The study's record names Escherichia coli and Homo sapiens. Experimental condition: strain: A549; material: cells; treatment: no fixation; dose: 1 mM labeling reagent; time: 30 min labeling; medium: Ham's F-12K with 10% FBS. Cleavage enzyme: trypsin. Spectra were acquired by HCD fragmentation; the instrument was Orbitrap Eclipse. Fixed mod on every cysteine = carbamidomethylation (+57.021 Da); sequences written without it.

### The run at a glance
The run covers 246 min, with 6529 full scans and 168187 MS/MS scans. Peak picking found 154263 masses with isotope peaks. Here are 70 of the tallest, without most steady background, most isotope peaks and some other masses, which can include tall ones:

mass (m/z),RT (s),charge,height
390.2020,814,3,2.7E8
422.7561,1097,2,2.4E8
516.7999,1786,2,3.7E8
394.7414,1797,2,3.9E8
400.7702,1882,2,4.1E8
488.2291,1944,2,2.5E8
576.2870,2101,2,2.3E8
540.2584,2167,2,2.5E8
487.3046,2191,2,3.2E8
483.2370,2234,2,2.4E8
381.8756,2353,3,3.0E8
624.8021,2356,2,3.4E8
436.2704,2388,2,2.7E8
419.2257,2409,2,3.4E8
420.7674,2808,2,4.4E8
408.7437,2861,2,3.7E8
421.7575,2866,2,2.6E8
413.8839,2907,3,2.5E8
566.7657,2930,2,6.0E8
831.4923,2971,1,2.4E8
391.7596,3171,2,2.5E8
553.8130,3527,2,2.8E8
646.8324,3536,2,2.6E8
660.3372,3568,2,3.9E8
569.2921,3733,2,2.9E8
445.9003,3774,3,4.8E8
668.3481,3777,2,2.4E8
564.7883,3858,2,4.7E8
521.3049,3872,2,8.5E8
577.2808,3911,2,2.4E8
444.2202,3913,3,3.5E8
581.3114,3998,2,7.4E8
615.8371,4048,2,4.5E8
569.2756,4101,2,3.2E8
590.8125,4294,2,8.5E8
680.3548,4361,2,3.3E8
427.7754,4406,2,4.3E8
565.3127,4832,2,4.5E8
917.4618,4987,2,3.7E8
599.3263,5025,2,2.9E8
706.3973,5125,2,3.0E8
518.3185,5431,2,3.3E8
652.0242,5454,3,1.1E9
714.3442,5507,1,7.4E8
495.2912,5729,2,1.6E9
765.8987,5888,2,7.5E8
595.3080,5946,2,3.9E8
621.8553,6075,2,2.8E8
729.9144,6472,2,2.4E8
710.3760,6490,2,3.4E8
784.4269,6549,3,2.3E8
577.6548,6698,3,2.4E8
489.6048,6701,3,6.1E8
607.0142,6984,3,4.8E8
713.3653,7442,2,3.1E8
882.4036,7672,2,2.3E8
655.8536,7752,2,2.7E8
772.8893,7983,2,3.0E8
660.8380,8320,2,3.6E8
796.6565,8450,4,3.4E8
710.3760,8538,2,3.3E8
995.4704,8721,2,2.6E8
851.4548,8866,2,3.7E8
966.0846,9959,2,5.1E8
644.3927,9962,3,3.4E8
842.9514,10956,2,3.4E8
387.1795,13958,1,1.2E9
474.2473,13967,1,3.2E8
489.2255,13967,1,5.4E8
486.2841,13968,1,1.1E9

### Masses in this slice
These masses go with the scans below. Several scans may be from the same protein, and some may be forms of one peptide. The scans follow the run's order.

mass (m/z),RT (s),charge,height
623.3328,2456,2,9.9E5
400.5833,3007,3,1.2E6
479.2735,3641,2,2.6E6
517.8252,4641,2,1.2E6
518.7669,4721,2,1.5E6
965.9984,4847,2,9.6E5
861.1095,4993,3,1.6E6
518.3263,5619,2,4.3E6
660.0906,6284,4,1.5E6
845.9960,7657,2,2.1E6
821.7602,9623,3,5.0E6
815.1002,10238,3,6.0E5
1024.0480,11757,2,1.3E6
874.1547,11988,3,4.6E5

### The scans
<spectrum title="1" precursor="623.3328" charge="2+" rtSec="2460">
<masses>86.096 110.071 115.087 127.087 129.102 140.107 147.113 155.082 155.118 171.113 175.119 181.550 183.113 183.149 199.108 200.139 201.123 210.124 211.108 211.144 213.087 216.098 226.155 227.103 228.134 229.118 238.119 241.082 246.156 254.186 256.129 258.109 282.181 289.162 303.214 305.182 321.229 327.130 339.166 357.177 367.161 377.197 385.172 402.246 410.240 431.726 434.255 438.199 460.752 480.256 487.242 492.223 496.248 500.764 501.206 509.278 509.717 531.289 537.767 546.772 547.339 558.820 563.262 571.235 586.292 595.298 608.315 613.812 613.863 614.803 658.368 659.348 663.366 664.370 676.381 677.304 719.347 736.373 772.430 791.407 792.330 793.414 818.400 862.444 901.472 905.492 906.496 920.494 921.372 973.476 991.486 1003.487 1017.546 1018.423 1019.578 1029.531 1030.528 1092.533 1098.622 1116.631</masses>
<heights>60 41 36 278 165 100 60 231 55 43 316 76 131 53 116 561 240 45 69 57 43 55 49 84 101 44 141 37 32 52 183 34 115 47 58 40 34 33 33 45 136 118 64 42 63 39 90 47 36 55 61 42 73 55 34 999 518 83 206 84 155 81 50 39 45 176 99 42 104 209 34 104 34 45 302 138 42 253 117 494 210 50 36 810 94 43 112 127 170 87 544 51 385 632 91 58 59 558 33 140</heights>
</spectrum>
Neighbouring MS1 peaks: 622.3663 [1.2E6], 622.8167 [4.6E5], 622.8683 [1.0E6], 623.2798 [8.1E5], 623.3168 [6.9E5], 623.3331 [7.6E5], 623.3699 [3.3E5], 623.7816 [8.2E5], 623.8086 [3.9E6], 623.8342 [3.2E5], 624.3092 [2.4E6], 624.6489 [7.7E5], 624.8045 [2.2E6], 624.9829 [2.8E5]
What each peak is: y8^2 509.278; y8 1017.546; y1 175.119; y6 736.373; a2 201.123; y7 920.494; y5 608.315; b2-18 211.108; internal-PK(prop)Q 410.240; y8-17^2 500.764; y4 480.256; b2 229.118; y6-17 719.347; y7^2 460.752
Candidate sequences:
- EVPK(prop)QQAAYR: 90%

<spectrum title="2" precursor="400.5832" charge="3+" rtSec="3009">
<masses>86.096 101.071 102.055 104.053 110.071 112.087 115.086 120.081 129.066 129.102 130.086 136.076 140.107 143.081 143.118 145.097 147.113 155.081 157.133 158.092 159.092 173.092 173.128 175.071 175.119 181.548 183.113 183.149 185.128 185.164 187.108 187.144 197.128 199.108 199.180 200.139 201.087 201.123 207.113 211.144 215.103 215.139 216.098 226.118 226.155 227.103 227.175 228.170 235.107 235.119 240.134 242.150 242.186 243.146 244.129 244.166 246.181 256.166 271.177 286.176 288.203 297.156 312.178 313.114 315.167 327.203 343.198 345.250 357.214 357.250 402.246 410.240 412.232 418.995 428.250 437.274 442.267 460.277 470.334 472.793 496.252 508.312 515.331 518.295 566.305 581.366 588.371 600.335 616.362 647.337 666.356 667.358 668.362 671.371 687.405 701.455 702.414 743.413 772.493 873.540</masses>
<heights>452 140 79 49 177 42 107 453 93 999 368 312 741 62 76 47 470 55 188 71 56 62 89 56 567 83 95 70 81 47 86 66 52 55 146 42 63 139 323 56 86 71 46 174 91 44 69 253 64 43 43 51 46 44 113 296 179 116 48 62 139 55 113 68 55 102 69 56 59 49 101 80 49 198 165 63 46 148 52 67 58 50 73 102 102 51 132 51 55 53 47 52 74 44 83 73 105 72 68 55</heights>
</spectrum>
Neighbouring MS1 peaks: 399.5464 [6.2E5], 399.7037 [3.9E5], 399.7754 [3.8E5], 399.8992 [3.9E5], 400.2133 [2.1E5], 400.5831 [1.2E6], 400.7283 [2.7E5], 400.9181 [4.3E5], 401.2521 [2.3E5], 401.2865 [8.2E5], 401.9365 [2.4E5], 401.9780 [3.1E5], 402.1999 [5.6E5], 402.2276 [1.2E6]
What each peak is: y1-18 129.102; y1 147.113; imm L/I 86.096; y1-17 130.086; a2 228.170; a1 157.133; y2 246.181; internal-AAT-18 226.118; b4 428.250; y4 460.277; y5 588.371; b2 256.166; internal-AAT 244.129; b3 327.203; y3^2 173.128; b4-18 410.240; y6 701.455; internal-KDV 343.198; y7 772.493; y9^2 472.793; y8^2 437.274; y5-17^2 286.176; internal-LKD 357.214; y3 345.250; internal-AATA 315.167; y8 873.540; y10^2 508.312; y4-18 442.267
Candidate sequences:
- K(prop)AATALKDVVK: 70%
- (prop)-KAATALKDVVK: 20%
These differ only in where the modification sits.

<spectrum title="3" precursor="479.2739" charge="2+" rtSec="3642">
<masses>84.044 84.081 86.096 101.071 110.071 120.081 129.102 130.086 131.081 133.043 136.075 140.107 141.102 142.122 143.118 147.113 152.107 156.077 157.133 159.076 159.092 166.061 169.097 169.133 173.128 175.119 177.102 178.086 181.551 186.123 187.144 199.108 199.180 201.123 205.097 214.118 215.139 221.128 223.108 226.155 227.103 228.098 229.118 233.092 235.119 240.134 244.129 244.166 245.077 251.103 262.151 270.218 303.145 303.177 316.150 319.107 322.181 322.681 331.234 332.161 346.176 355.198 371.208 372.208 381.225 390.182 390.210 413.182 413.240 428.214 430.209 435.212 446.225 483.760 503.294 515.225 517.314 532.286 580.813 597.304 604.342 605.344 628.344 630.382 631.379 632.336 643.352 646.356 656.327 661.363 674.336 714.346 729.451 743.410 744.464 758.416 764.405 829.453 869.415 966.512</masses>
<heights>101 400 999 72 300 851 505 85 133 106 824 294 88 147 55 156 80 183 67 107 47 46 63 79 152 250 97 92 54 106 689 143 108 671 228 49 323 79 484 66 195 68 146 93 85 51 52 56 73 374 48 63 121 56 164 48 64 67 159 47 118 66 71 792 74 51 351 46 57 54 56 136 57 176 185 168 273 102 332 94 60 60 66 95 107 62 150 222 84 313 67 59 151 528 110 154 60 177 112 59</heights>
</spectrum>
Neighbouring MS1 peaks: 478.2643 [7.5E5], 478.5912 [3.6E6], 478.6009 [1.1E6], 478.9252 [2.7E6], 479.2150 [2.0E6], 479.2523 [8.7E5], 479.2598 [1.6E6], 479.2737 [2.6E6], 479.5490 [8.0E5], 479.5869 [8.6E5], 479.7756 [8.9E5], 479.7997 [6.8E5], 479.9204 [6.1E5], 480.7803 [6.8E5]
What each peak is: imm L/I 86.096; y5^2 372.208; a2 187.144; y5 743.410; y1-18 129.102; imm K-17 84.081; b2 215.139; y3 517.314; y4 646.356; y2 331.234; y1 147.113; imm E-18 84.044; internal-PEWK(prop) 597.304; y1-17 130.086; y4-18 628.344; imm W 159.092; internal-PEW 413.182
Candidate sequences:
- LTPEWK(prop)K: 90%

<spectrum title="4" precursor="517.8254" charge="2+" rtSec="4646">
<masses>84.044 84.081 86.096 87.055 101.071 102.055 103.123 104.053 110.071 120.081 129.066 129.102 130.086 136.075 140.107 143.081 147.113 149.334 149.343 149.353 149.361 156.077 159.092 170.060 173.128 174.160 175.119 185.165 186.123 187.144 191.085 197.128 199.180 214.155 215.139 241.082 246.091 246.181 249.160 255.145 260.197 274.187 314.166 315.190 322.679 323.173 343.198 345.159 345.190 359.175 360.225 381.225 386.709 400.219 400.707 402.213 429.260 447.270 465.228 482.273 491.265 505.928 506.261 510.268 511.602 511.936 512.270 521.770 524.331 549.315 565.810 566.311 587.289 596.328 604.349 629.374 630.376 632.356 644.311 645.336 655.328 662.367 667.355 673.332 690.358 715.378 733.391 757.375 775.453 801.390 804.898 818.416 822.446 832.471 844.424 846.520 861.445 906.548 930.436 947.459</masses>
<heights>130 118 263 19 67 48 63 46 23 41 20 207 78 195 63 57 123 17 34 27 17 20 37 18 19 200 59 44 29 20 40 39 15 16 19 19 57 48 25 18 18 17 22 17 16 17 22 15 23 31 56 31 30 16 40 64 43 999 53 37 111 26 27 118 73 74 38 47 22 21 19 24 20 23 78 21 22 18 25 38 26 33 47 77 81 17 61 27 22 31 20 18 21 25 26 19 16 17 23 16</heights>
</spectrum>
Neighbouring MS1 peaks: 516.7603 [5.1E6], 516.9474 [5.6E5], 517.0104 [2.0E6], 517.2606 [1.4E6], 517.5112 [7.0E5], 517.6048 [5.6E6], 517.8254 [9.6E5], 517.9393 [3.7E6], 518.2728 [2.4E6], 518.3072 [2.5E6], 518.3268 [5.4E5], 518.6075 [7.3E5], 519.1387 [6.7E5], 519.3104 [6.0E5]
What each peak is: imm L/I 86.096; y1-18 129.102; y1 147.113; imm K-17 84.081; y1-17 130.086; imm M 104.053; imm F 120.081; b5-17 645.336; b5 662.367; b6 775.453; y2 260.197; b5-17^2 323.173; y7 906.548; b5-18^2 322.679
Candidate sequences:
- KMK(prop)FALLK: 30%
- K(prop)MKFALLK: 10%
- none of these: 60%
These differ only in where the modification sits.

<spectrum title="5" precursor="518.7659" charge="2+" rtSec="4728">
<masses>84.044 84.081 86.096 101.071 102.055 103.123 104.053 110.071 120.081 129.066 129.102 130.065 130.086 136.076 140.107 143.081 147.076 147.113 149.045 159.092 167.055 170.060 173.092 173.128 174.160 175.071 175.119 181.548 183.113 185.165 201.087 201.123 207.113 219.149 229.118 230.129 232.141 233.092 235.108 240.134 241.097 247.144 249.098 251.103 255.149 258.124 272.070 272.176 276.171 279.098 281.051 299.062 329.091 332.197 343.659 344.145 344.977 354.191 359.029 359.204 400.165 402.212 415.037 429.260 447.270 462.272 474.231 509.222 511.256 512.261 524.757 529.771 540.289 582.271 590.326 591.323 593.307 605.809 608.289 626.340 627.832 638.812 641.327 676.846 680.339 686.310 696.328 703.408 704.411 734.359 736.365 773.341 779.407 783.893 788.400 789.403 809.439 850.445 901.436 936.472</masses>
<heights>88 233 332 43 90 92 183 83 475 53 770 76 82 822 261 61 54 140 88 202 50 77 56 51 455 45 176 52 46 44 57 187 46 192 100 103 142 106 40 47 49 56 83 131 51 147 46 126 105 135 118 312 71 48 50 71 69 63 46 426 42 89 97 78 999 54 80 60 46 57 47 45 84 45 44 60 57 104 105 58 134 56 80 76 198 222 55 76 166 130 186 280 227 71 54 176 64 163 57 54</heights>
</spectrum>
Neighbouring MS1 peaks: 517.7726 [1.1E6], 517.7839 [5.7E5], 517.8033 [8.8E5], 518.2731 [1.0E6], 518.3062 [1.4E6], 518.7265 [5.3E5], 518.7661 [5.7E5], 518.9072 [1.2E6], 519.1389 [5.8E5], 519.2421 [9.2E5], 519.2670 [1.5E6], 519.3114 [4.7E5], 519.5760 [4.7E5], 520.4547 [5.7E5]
What each peak is: y7 779.407; imm W 159.092; y6 680.339; imm M 104.053; y1 175.119; y8 850.445; b2 258.124; a2 230.129; y5 593.307
Candidate sequences:
- WAVSSVMTR: 90%
Looks chimeric with: YDLDFKSPDDPSR/3 at m/z 518.91, with b2 279.098; y3 359.204; y4 474.231; y6 686.310; y7 773.341; y8 901.436

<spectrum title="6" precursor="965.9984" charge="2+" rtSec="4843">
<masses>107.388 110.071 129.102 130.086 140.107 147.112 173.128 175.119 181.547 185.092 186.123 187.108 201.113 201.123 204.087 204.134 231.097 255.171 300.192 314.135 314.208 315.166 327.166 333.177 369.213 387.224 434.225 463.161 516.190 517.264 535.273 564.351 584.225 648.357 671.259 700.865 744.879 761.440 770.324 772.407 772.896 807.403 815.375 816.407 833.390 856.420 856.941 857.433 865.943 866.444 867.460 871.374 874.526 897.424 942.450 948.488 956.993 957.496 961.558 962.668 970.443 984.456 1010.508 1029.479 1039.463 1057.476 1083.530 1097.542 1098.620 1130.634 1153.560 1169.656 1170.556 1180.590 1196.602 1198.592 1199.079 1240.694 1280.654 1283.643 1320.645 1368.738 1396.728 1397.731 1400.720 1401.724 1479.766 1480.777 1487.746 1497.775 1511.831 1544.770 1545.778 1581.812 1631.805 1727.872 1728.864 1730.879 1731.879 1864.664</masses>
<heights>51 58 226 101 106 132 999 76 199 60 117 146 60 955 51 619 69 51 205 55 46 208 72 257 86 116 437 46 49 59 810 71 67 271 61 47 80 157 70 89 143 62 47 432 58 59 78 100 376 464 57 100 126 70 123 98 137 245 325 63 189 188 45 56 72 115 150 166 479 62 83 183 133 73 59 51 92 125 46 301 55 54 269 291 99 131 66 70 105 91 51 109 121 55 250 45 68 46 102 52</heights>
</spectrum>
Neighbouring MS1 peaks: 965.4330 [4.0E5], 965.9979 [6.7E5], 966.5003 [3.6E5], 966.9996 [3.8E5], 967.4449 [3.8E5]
What each peak is: a2 173.128; b2 201.123; y5 535.273; y2 204.134; y10 1098.620; y17^2 13C 866.444; y4 434.225; y16^2 816.407; y17^2 865.943; y9 961.558; b13 1283.643; b14 13C 1397.731; y6 648.357; b14 1396.728; y3 333.177; y16 1631.805; precursor-17^2 957.496; y1-18 129.102; y3-18 315.166; b3 300.192; b10 970.443; y11 1169.656; y7 761.440; y2-17 187.108; y15^2 772.896; precursor-18^2 956.993; b12 1170.556; y1 147.112; y13 13C 1401.724; y8 874.526; y12 1240.694; a10 942.450; y15 13C 1545.778; y2-18 186.123; b4 387.224; b11 1057.476; y15 1544.770; y14 1487.746; y1-17 130.086; y17-17^2 857.433; y13 1400.720; b15 1497.775; b4-18 369.213; y17-18^2 856.941; b11-18 1039.463; b15-18 13C 1480.777; internal-TE 231.097; b17 13C 1728.864; b15-18 1479.766; y16-18^2 807.403; y5-18 517.264; imm H 110.071; b9 833.390; a11 1029.479; a14 1368.738; b9-18 815.375; y13^2 700.865; internal-SLL 314.208; y17 1730.879; b17 1727.872
Candidate sequences:
- TVVSGSCAAHSLLITTEGK: 99%

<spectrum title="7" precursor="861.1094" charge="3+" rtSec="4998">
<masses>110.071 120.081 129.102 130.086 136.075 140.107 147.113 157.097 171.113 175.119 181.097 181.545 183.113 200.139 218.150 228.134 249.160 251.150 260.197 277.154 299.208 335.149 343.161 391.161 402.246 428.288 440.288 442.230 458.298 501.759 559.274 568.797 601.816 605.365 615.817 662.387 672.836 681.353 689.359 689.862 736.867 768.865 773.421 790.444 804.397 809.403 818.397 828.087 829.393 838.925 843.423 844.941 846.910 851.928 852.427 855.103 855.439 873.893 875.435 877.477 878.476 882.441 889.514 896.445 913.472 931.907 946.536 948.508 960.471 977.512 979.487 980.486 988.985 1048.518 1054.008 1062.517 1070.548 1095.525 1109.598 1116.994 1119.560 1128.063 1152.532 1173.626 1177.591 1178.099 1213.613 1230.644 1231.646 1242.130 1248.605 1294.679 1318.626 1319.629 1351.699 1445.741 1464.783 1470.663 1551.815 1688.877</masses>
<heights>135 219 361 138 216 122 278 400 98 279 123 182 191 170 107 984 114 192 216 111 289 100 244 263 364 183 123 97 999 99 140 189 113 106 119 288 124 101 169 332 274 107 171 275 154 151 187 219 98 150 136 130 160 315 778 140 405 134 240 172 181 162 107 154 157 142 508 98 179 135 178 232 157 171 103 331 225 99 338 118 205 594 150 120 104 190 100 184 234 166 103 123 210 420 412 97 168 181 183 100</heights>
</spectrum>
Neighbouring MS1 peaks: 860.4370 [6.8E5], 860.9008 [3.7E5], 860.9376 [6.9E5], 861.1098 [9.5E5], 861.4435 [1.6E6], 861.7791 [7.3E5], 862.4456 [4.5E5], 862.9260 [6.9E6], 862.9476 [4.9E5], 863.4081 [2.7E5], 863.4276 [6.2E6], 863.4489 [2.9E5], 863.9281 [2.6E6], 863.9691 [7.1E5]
What each peak is: y4 458.298; b3 228.134; y21^2 1128.063; y9 946.536; y13 1351.699; precursor-17^3 855.439; b2 157.097; a2 129.102; y10 1109.598; b21^2 1062.517; y6 662.387; y1 147.113; y7 790.444; b15^2 736.867; internal-GAVD 343.161; b9-18 875.435; y20^2 1070.548; imm F 120.081; y24^3 828.087; imm Y 136.075; y2 260.197; y21-17^2 1119.560; y22^2 13C 1178.099; b16^2 818.397; y15 1551.815; b19^2 960.471; y7-17 773.421; a3 200.139; y14 1464.783; b17^2 846.910; y17^2 913.472; b20^2 988.985; b18^2 896.445; b11^2 559.274; precursor-18^3 855.103; y1-17 130.086; y18^2 977.512; imm H 110.071; y16^2 844.941; b14^2 672.836; y12 1294.679; y4-18 440.288; b12^2 615.817; y8 889.514; y5 605.365; y22^2 1177.591; b21-17^2 1054.008; y16 1688.877; internal-AV 171.113; b5 442.230
Candidate sequences:
- VGAVDADKHHSLGGQYGVQGFPTIK: 99%

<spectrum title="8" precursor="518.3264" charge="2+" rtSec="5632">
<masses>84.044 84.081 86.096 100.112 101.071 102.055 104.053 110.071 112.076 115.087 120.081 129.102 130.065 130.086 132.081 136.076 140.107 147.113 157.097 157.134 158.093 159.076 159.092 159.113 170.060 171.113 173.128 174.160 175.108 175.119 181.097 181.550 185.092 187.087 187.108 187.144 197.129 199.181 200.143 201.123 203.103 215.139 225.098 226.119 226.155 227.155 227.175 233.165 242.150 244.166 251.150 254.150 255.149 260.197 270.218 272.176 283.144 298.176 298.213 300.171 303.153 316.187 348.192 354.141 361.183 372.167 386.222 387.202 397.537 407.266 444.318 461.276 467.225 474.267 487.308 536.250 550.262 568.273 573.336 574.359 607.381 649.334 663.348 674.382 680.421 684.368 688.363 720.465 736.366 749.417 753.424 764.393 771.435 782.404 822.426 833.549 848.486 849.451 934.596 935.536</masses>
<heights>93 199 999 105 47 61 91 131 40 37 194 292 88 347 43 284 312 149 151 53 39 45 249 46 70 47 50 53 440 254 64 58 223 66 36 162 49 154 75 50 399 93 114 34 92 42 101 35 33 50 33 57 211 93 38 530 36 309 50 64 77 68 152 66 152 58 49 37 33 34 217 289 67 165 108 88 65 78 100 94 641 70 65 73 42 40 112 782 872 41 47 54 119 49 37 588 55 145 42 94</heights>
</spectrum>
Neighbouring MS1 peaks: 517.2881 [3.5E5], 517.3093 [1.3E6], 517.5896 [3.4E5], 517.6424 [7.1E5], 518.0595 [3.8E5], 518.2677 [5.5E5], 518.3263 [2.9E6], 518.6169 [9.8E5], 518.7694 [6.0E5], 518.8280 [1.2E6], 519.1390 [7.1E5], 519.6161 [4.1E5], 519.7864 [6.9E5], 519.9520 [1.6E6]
What each peak is: imm L/I 86.096; y5 720.465; y4 607.381; y6 833.549; a2 175.108; b2 203.103; y1-17 130.086; b3-18 298.176; y1-18 129.102; internal-LYK(prop) 461.276; imm Y 136.076; b2-18 185.092; y3 444.318; imm K-17 84.081; y1 147.113; internal-ILYK(prop) 574.359; y2 260.197; b3 316.187; y7 934.596
Candidate sequences:
- TTILYK(prop)LK: 90%

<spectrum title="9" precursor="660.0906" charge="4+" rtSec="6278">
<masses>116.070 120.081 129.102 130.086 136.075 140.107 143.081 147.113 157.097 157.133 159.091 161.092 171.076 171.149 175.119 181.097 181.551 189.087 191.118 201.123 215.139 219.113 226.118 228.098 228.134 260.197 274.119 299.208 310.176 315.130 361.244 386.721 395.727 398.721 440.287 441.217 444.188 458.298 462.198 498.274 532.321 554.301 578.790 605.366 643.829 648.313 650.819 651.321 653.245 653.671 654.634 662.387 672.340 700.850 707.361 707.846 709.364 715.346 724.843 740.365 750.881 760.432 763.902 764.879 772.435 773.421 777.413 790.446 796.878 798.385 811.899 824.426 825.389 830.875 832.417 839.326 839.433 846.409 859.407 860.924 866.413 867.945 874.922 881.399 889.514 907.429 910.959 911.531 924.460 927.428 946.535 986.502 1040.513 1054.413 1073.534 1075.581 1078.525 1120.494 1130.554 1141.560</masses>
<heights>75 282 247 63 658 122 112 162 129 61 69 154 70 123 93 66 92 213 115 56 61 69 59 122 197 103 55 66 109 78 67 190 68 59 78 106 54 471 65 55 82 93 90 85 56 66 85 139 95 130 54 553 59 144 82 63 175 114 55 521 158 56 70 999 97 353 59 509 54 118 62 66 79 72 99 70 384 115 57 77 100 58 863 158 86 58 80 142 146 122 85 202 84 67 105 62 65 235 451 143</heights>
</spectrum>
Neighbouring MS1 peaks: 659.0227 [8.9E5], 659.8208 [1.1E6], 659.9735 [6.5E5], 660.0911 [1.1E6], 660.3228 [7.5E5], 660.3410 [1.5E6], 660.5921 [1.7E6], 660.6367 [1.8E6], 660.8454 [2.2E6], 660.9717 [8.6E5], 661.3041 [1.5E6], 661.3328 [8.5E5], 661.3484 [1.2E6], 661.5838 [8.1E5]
Against scan 7, the neutral mass is about 56.03 Da heavier. Shared peaks include scan 7's y1, y2, y4, y5, y6, y7, y8 and y9. Shifted by that mass, divided by the ion's charge: that scan's b12^2 to 643.829, b14^2 to 700.850, b15^2 to 764.879, b16^2 to 846.409, b17^2 to 874.922.
What each peak is: b15^2 764.879; b17^2 874.922; imm Y 136.075; y6 662.387; y7 790.446; y4 458.298; y7-17 773.421; imm F 120.081; a2 129.102; b3 228.134; y7-18^2 386.721; y1 147.113; b18^2 924.460; b14^2 700.850; b2 157.097; b16^2 846.409; y2 260.197; b17-17^2 866.413; y7-18 772.435; y8 889.514; y9 946.535; y5 605.366; y4-18 440.287; y7^2 395.727; y3 361.244; y1-17 130.086; internal-TI 215.139; b13^2 672.340; internal-SL 201.123; b12^2 643.829
Candidate sequences:
- VGAVDADK(prop)HHSLGGQYGVQGFPTIK: 75%
- none of these: 25%

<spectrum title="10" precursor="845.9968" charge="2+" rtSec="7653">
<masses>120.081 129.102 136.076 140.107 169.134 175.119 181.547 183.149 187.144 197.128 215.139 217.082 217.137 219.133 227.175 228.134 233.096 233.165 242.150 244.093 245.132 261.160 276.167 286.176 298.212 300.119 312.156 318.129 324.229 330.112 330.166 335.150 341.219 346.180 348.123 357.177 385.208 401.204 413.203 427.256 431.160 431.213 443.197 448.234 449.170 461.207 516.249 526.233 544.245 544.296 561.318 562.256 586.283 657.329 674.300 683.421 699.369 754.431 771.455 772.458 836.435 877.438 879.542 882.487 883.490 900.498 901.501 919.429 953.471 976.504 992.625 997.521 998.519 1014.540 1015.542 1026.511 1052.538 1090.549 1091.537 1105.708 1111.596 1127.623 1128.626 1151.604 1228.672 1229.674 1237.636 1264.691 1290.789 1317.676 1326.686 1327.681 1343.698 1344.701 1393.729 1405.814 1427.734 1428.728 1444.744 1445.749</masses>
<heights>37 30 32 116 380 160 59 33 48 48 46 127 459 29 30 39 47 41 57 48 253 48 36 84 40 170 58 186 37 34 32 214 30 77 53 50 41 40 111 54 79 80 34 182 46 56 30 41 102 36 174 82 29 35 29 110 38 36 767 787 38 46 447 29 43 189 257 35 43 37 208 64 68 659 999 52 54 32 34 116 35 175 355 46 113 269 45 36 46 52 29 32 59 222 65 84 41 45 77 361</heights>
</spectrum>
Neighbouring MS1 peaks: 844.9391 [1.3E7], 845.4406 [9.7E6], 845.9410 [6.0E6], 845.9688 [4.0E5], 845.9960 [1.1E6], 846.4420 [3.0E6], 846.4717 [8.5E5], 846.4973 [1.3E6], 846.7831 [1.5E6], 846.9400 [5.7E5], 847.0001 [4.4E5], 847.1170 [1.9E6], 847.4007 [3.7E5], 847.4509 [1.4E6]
What each peak is: y8 879.542; y9 992.625; y1 175.119; y10 1105.708; y6 683.421; b2 286.176; y13 1405.814; y12 1290.789; b3 401.204; b6 699.369; b5 586.283
Candidate sequences:
- TK(prop)DGQILPVPNVVVR: 40%
- none of these: 60%

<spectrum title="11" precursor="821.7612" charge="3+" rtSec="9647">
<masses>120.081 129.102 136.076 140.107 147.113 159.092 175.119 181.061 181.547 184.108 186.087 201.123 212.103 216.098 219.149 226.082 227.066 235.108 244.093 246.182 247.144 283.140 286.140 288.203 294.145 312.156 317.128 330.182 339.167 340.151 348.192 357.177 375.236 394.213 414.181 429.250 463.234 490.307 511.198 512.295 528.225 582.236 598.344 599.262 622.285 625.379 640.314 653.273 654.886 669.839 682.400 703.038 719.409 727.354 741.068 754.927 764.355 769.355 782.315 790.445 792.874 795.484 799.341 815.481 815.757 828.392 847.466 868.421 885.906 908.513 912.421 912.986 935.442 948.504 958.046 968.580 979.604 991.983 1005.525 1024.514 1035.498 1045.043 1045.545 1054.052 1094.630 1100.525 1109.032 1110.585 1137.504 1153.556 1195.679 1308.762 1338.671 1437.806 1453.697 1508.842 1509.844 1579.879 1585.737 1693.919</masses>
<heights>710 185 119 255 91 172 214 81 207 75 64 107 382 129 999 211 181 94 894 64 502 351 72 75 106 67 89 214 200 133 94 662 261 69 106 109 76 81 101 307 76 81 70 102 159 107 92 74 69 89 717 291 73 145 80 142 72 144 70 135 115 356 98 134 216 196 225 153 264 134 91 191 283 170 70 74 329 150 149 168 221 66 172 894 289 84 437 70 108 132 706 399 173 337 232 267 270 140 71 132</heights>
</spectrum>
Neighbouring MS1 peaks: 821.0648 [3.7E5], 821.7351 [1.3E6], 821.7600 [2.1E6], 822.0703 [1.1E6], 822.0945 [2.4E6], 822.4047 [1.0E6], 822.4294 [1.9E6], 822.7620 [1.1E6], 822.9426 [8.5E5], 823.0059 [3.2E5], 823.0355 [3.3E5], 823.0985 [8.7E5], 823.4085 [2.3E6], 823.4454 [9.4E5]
What each peak is: y19^2 1054.052; b2 244.093; y6 682.400; y10 1195.679; b3 357.177; y11 1308.762; internal-PN 212.103; y7 795.484; internal-PNA 283.140; y12 1437.806; y8 979.604; y4 512.295; y19^3 703.038; y9 1094.630; y13 13C 1509.844; y13 1508.842; y3 375.236; y15^2 847.466; precursor-18^3 815.757; y1 175.119; b2-18 226.082; b3-18 339.167; y16^2 912.986; b2-17 227.066; y19-17^2 1045.545; y17^2 948.504; b6-17 622.285; y18^2 1005.525; y13^2 754.927; y14 1579.879; y14^2 790.445; b3-17 340.151; y15 1693.919; a2 216.098; b11-18 1137.504; y5 625.379; internal-SL 201.123; internal-PNAM 414.181; internal-PNAMNA 599.262; internal-NAM 317.128; y8^2 490.307; internal-PNAMN 528.225; internal-PN-28 184.108; y2 288.203; y12^2 719.409; y20^2 1110.585; y10^2 598.344; y11^2 654.886; internal-NA 186.087
Candidate sequences:
- QDLPNAMNAAEITDK(prop)LGLHSLR: 90%

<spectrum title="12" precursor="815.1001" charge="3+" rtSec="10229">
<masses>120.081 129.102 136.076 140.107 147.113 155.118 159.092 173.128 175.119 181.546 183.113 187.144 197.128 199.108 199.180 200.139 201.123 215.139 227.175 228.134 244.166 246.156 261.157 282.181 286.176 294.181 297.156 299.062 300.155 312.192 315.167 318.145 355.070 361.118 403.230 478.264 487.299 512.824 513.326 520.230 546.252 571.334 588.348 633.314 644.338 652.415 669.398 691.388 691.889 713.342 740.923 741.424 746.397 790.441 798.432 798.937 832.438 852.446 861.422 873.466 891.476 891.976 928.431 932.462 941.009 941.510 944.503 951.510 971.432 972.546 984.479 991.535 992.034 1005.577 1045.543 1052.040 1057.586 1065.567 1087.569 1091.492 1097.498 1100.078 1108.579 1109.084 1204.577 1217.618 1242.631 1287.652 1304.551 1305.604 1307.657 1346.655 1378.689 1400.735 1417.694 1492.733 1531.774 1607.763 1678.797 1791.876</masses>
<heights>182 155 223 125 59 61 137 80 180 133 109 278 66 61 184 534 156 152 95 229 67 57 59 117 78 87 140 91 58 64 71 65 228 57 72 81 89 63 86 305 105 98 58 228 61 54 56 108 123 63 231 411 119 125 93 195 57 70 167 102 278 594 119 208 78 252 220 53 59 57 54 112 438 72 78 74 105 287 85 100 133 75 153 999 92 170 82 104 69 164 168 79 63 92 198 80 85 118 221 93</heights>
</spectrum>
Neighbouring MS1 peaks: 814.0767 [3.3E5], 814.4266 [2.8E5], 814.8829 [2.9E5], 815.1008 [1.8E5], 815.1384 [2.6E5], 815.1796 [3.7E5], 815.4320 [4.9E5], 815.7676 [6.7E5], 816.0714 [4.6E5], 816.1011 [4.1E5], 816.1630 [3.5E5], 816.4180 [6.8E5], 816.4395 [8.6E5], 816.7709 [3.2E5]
What each peak is: a2 200.139; y12^2 13C 741.424; y14^2 891.476; y12^2 740.923; b2 228.134; imm F 120.081; y1 175.119; y18^2 1108.579; b3-18 297.156; imm W 159.092; y11^2 13C 691.889; y16^2 991.535; y11^2 691.388; b5-17 546.252; y4 571.334; y13^2 798.432; y15^2 941.009; y18-17^2 1100.078; b3 315.167; y7^2 512.824; b6-18 644.338
Candidate sequences:
- NISFTVWDVGGQDK(prop)IRPLWR: 80%
- none of these: 20%

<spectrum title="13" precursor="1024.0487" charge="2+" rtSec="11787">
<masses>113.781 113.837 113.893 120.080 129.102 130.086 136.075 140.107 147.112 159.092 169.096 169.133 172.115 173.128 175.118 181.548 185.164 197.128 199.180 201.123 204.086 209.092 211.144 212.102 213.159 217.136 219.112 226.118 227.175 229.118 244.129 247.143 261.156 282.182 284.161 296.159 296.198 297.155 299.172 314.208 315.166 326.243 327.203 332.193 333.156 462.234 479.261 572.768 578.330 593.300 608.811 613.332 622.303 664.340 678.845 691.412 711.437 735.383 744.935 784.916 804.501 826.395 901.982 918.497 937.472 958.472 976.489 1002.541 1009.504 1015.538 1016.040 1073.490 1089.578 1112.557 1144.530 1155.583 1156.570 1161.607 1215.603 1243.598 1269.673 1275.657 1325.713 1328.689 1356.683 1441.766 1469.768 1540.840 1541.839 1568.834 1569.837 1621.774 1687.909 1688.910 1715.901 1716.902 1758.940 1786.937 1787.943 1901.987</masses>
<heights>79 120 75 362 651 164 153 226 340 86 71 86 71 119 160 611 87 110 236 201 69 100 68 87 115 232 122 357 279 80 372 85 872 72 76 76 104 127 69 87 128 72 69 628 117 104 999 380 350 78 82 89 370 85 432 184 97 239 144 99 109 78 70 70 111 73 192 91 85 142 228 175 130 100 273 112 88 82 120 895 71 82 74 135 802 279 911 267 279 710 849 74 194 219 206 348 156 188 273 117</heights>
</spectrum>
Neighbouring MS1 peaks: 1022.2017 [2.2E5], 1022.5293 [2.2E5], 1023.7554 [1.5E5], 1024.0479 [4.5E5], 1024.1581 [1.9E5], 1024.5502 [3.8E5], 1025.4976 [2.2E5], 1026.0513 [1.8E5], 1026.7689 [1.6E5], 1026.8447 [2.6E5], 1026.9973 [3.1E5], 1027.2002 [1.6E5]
What each peak is: y4 479.261; b13 1469.768; b11 1243.598; y2 261.156; b14 13C 1569.837; b12 1356.683; b14 1568.834; y1-18 129.102; y3 332.193; b12^2 678.845; b10^2 572.768; y2-17 244.129; b11^2 622.303; imm F 120.080; y5 578.330; b15 13C 1716.902; y1 147.112; a13 1441.766; a14 13C 1541.839; internal-LL 227.175; b16 13C 1787.943; b10 1144.530; a14 1540.840; b13^2 735.383; internal-LL-28 199.180; a2 217.136; precursor-17^2 13C 1016.040; a15 13C 1688.910; b15 1715.901; a15 1687.909; b16 1786.937; y6 691.412; b9 1073.490; y1-17 130.086; a16 1758.940; precursor-17^2 1015.538; a12 1328.689; y3-17 315.166; internal-FA 219.112; a11 1215.603; internal-FAN 333.156; internal-VL 213.159; y7 804.501; y4-17 462.234; b14^2 784.916; internal-VL-28 185.164; internal-VF 247.143; b8 958.472; internal-VLL 326.243; y16^2 901.982
Candidate sequences:
- MLAEDELRDAVLLVFANK: 99%

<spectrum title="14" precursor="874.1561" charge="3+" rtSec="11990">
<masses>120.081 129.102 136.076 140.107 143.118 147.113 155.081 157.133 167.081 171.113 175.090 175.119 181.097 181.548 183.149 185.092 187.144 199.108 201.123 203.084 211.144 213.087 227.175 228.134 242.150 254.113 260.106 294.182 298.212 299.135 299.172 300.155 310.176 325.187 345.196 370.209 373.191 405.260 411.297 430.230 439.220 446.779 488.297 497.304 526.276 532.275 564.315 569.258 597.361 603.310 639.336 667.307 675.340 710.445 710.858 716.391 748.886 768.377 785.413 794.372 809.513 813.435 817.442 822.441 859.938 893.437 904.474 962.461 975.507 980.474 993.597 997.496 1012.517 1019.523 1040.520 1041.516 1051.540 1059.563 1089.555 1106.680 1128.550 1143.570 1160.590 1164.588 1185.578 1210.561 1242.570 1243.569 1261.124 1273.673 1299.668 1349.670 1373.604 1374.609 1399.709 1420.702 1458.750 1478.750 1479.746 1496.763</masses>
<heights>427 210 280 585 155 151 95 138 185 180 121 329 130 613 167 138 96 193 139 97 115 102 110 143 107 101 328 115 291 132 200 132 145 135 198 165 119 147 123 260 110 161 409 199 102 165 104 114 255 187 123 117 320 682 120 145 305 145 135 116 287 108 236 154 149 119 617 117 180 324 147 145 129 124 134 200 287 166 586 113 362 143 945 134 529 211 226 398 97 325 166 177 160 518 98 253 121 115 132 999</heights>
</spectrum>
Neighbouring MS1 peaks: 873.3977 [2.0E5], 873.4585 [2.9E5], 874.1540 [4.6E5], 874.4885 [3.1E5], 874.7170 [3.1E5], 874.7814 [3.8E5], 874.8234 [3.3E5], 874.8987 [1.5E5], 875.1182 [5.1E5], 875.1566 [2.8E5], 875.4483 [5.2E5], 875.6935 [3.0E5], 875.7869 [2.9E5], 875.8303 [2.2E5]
What each peak is: y13 1496.763; b6 710.445; y10 1185.578; imm F 120.081; y9 1128.550; y13^2 748.886; b2 298.212; b7 809.513; imm Y 136.076; b5 597.361; y1-18 129.102; b9-18^2 497.304; b8-18^2 446.779; y1 147.113; b7^2 405.260; b9-18 993.597; y2 310.176; y6 768.377; y13-17 1479.746; internal-LGE 300.155; y5 639.336; b3 411.297; y13-18 1478.750; b10-18 1106.680; y3 439.220; y12 1399.709
Candidate sequences:
- LK(prop)LGEIVTTIPTIGFNVETVEYK: 90%

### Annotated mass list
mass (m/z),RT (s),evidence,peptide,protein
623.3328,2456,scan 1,EVPK(prop)QQAAYR,RCC2
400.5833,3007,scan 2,K(prop)AATALKDVVK (site uncertain),PDIA6
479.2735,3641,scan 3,LTPEWK(prop)K,PDIA6
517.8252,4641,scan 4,KMK(prop)FALLK (only a guess),"PDIA6, if the peptide is right"
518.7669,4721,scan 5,WAVSSVMTR,SETD3
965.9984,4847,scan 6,TVVSGSCAAHSLLITTEGK,RCC2
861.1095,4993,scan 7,VGAVDADKHHSLGGQYGVQGFPTIK,PDIA6
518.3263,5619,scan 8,TTILYK(prop)LK,ARF1 (or a close relative)
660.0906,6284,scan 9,VGAVDADK(prop)HHSLGGQYGVQGFPTIK (uncertain),"PDIA6, if the peptide is right"
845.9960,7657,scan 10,TK(prop)DGQILPVPNVVVR (only a guess),"RCC2, if the peptide is right"
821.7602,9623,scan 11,QDLPNAMNAAEITDK(prop)LGLHSLR,ARF1 (or a close relative)
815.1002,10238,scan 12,NISFTVWDVGGQDK(prop)IRPLWR (uncertain),"ARF1 (or a close relative), if the peptide is right"
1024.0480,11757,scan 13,MLAEDELRDAVLLVFANK,ARF1 (or a close relative)
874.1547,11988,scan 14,LK(prop)LGEIVTTIPTIGFNVETVEYK,ARF1 (or a close relative)

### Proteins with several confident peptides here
- Scans 1 and 6: 2 peptides of Protein RCC2 (RCC2, Q9P258). These scans cover residues 121-130 and 152-170 of its 522 residues. Scan 10 may belong here too.
- Scans 2, 3 and 7: 3 peptides of Protein disulfide-isomerase A6 (PDIA6, Q15084). These scans cover residues 61-102 of its 440 residues. Scans 4 and 9 may belong here too.
- Scans 8, 11, 13 and 14: 4 peptides of ADP-ribosylation factor 1 (ARF1, P84077). These scans cover residues 31-59 and 110-149 of its 181 residues. Each could also come from a close relative. Scan 12 may belong here too.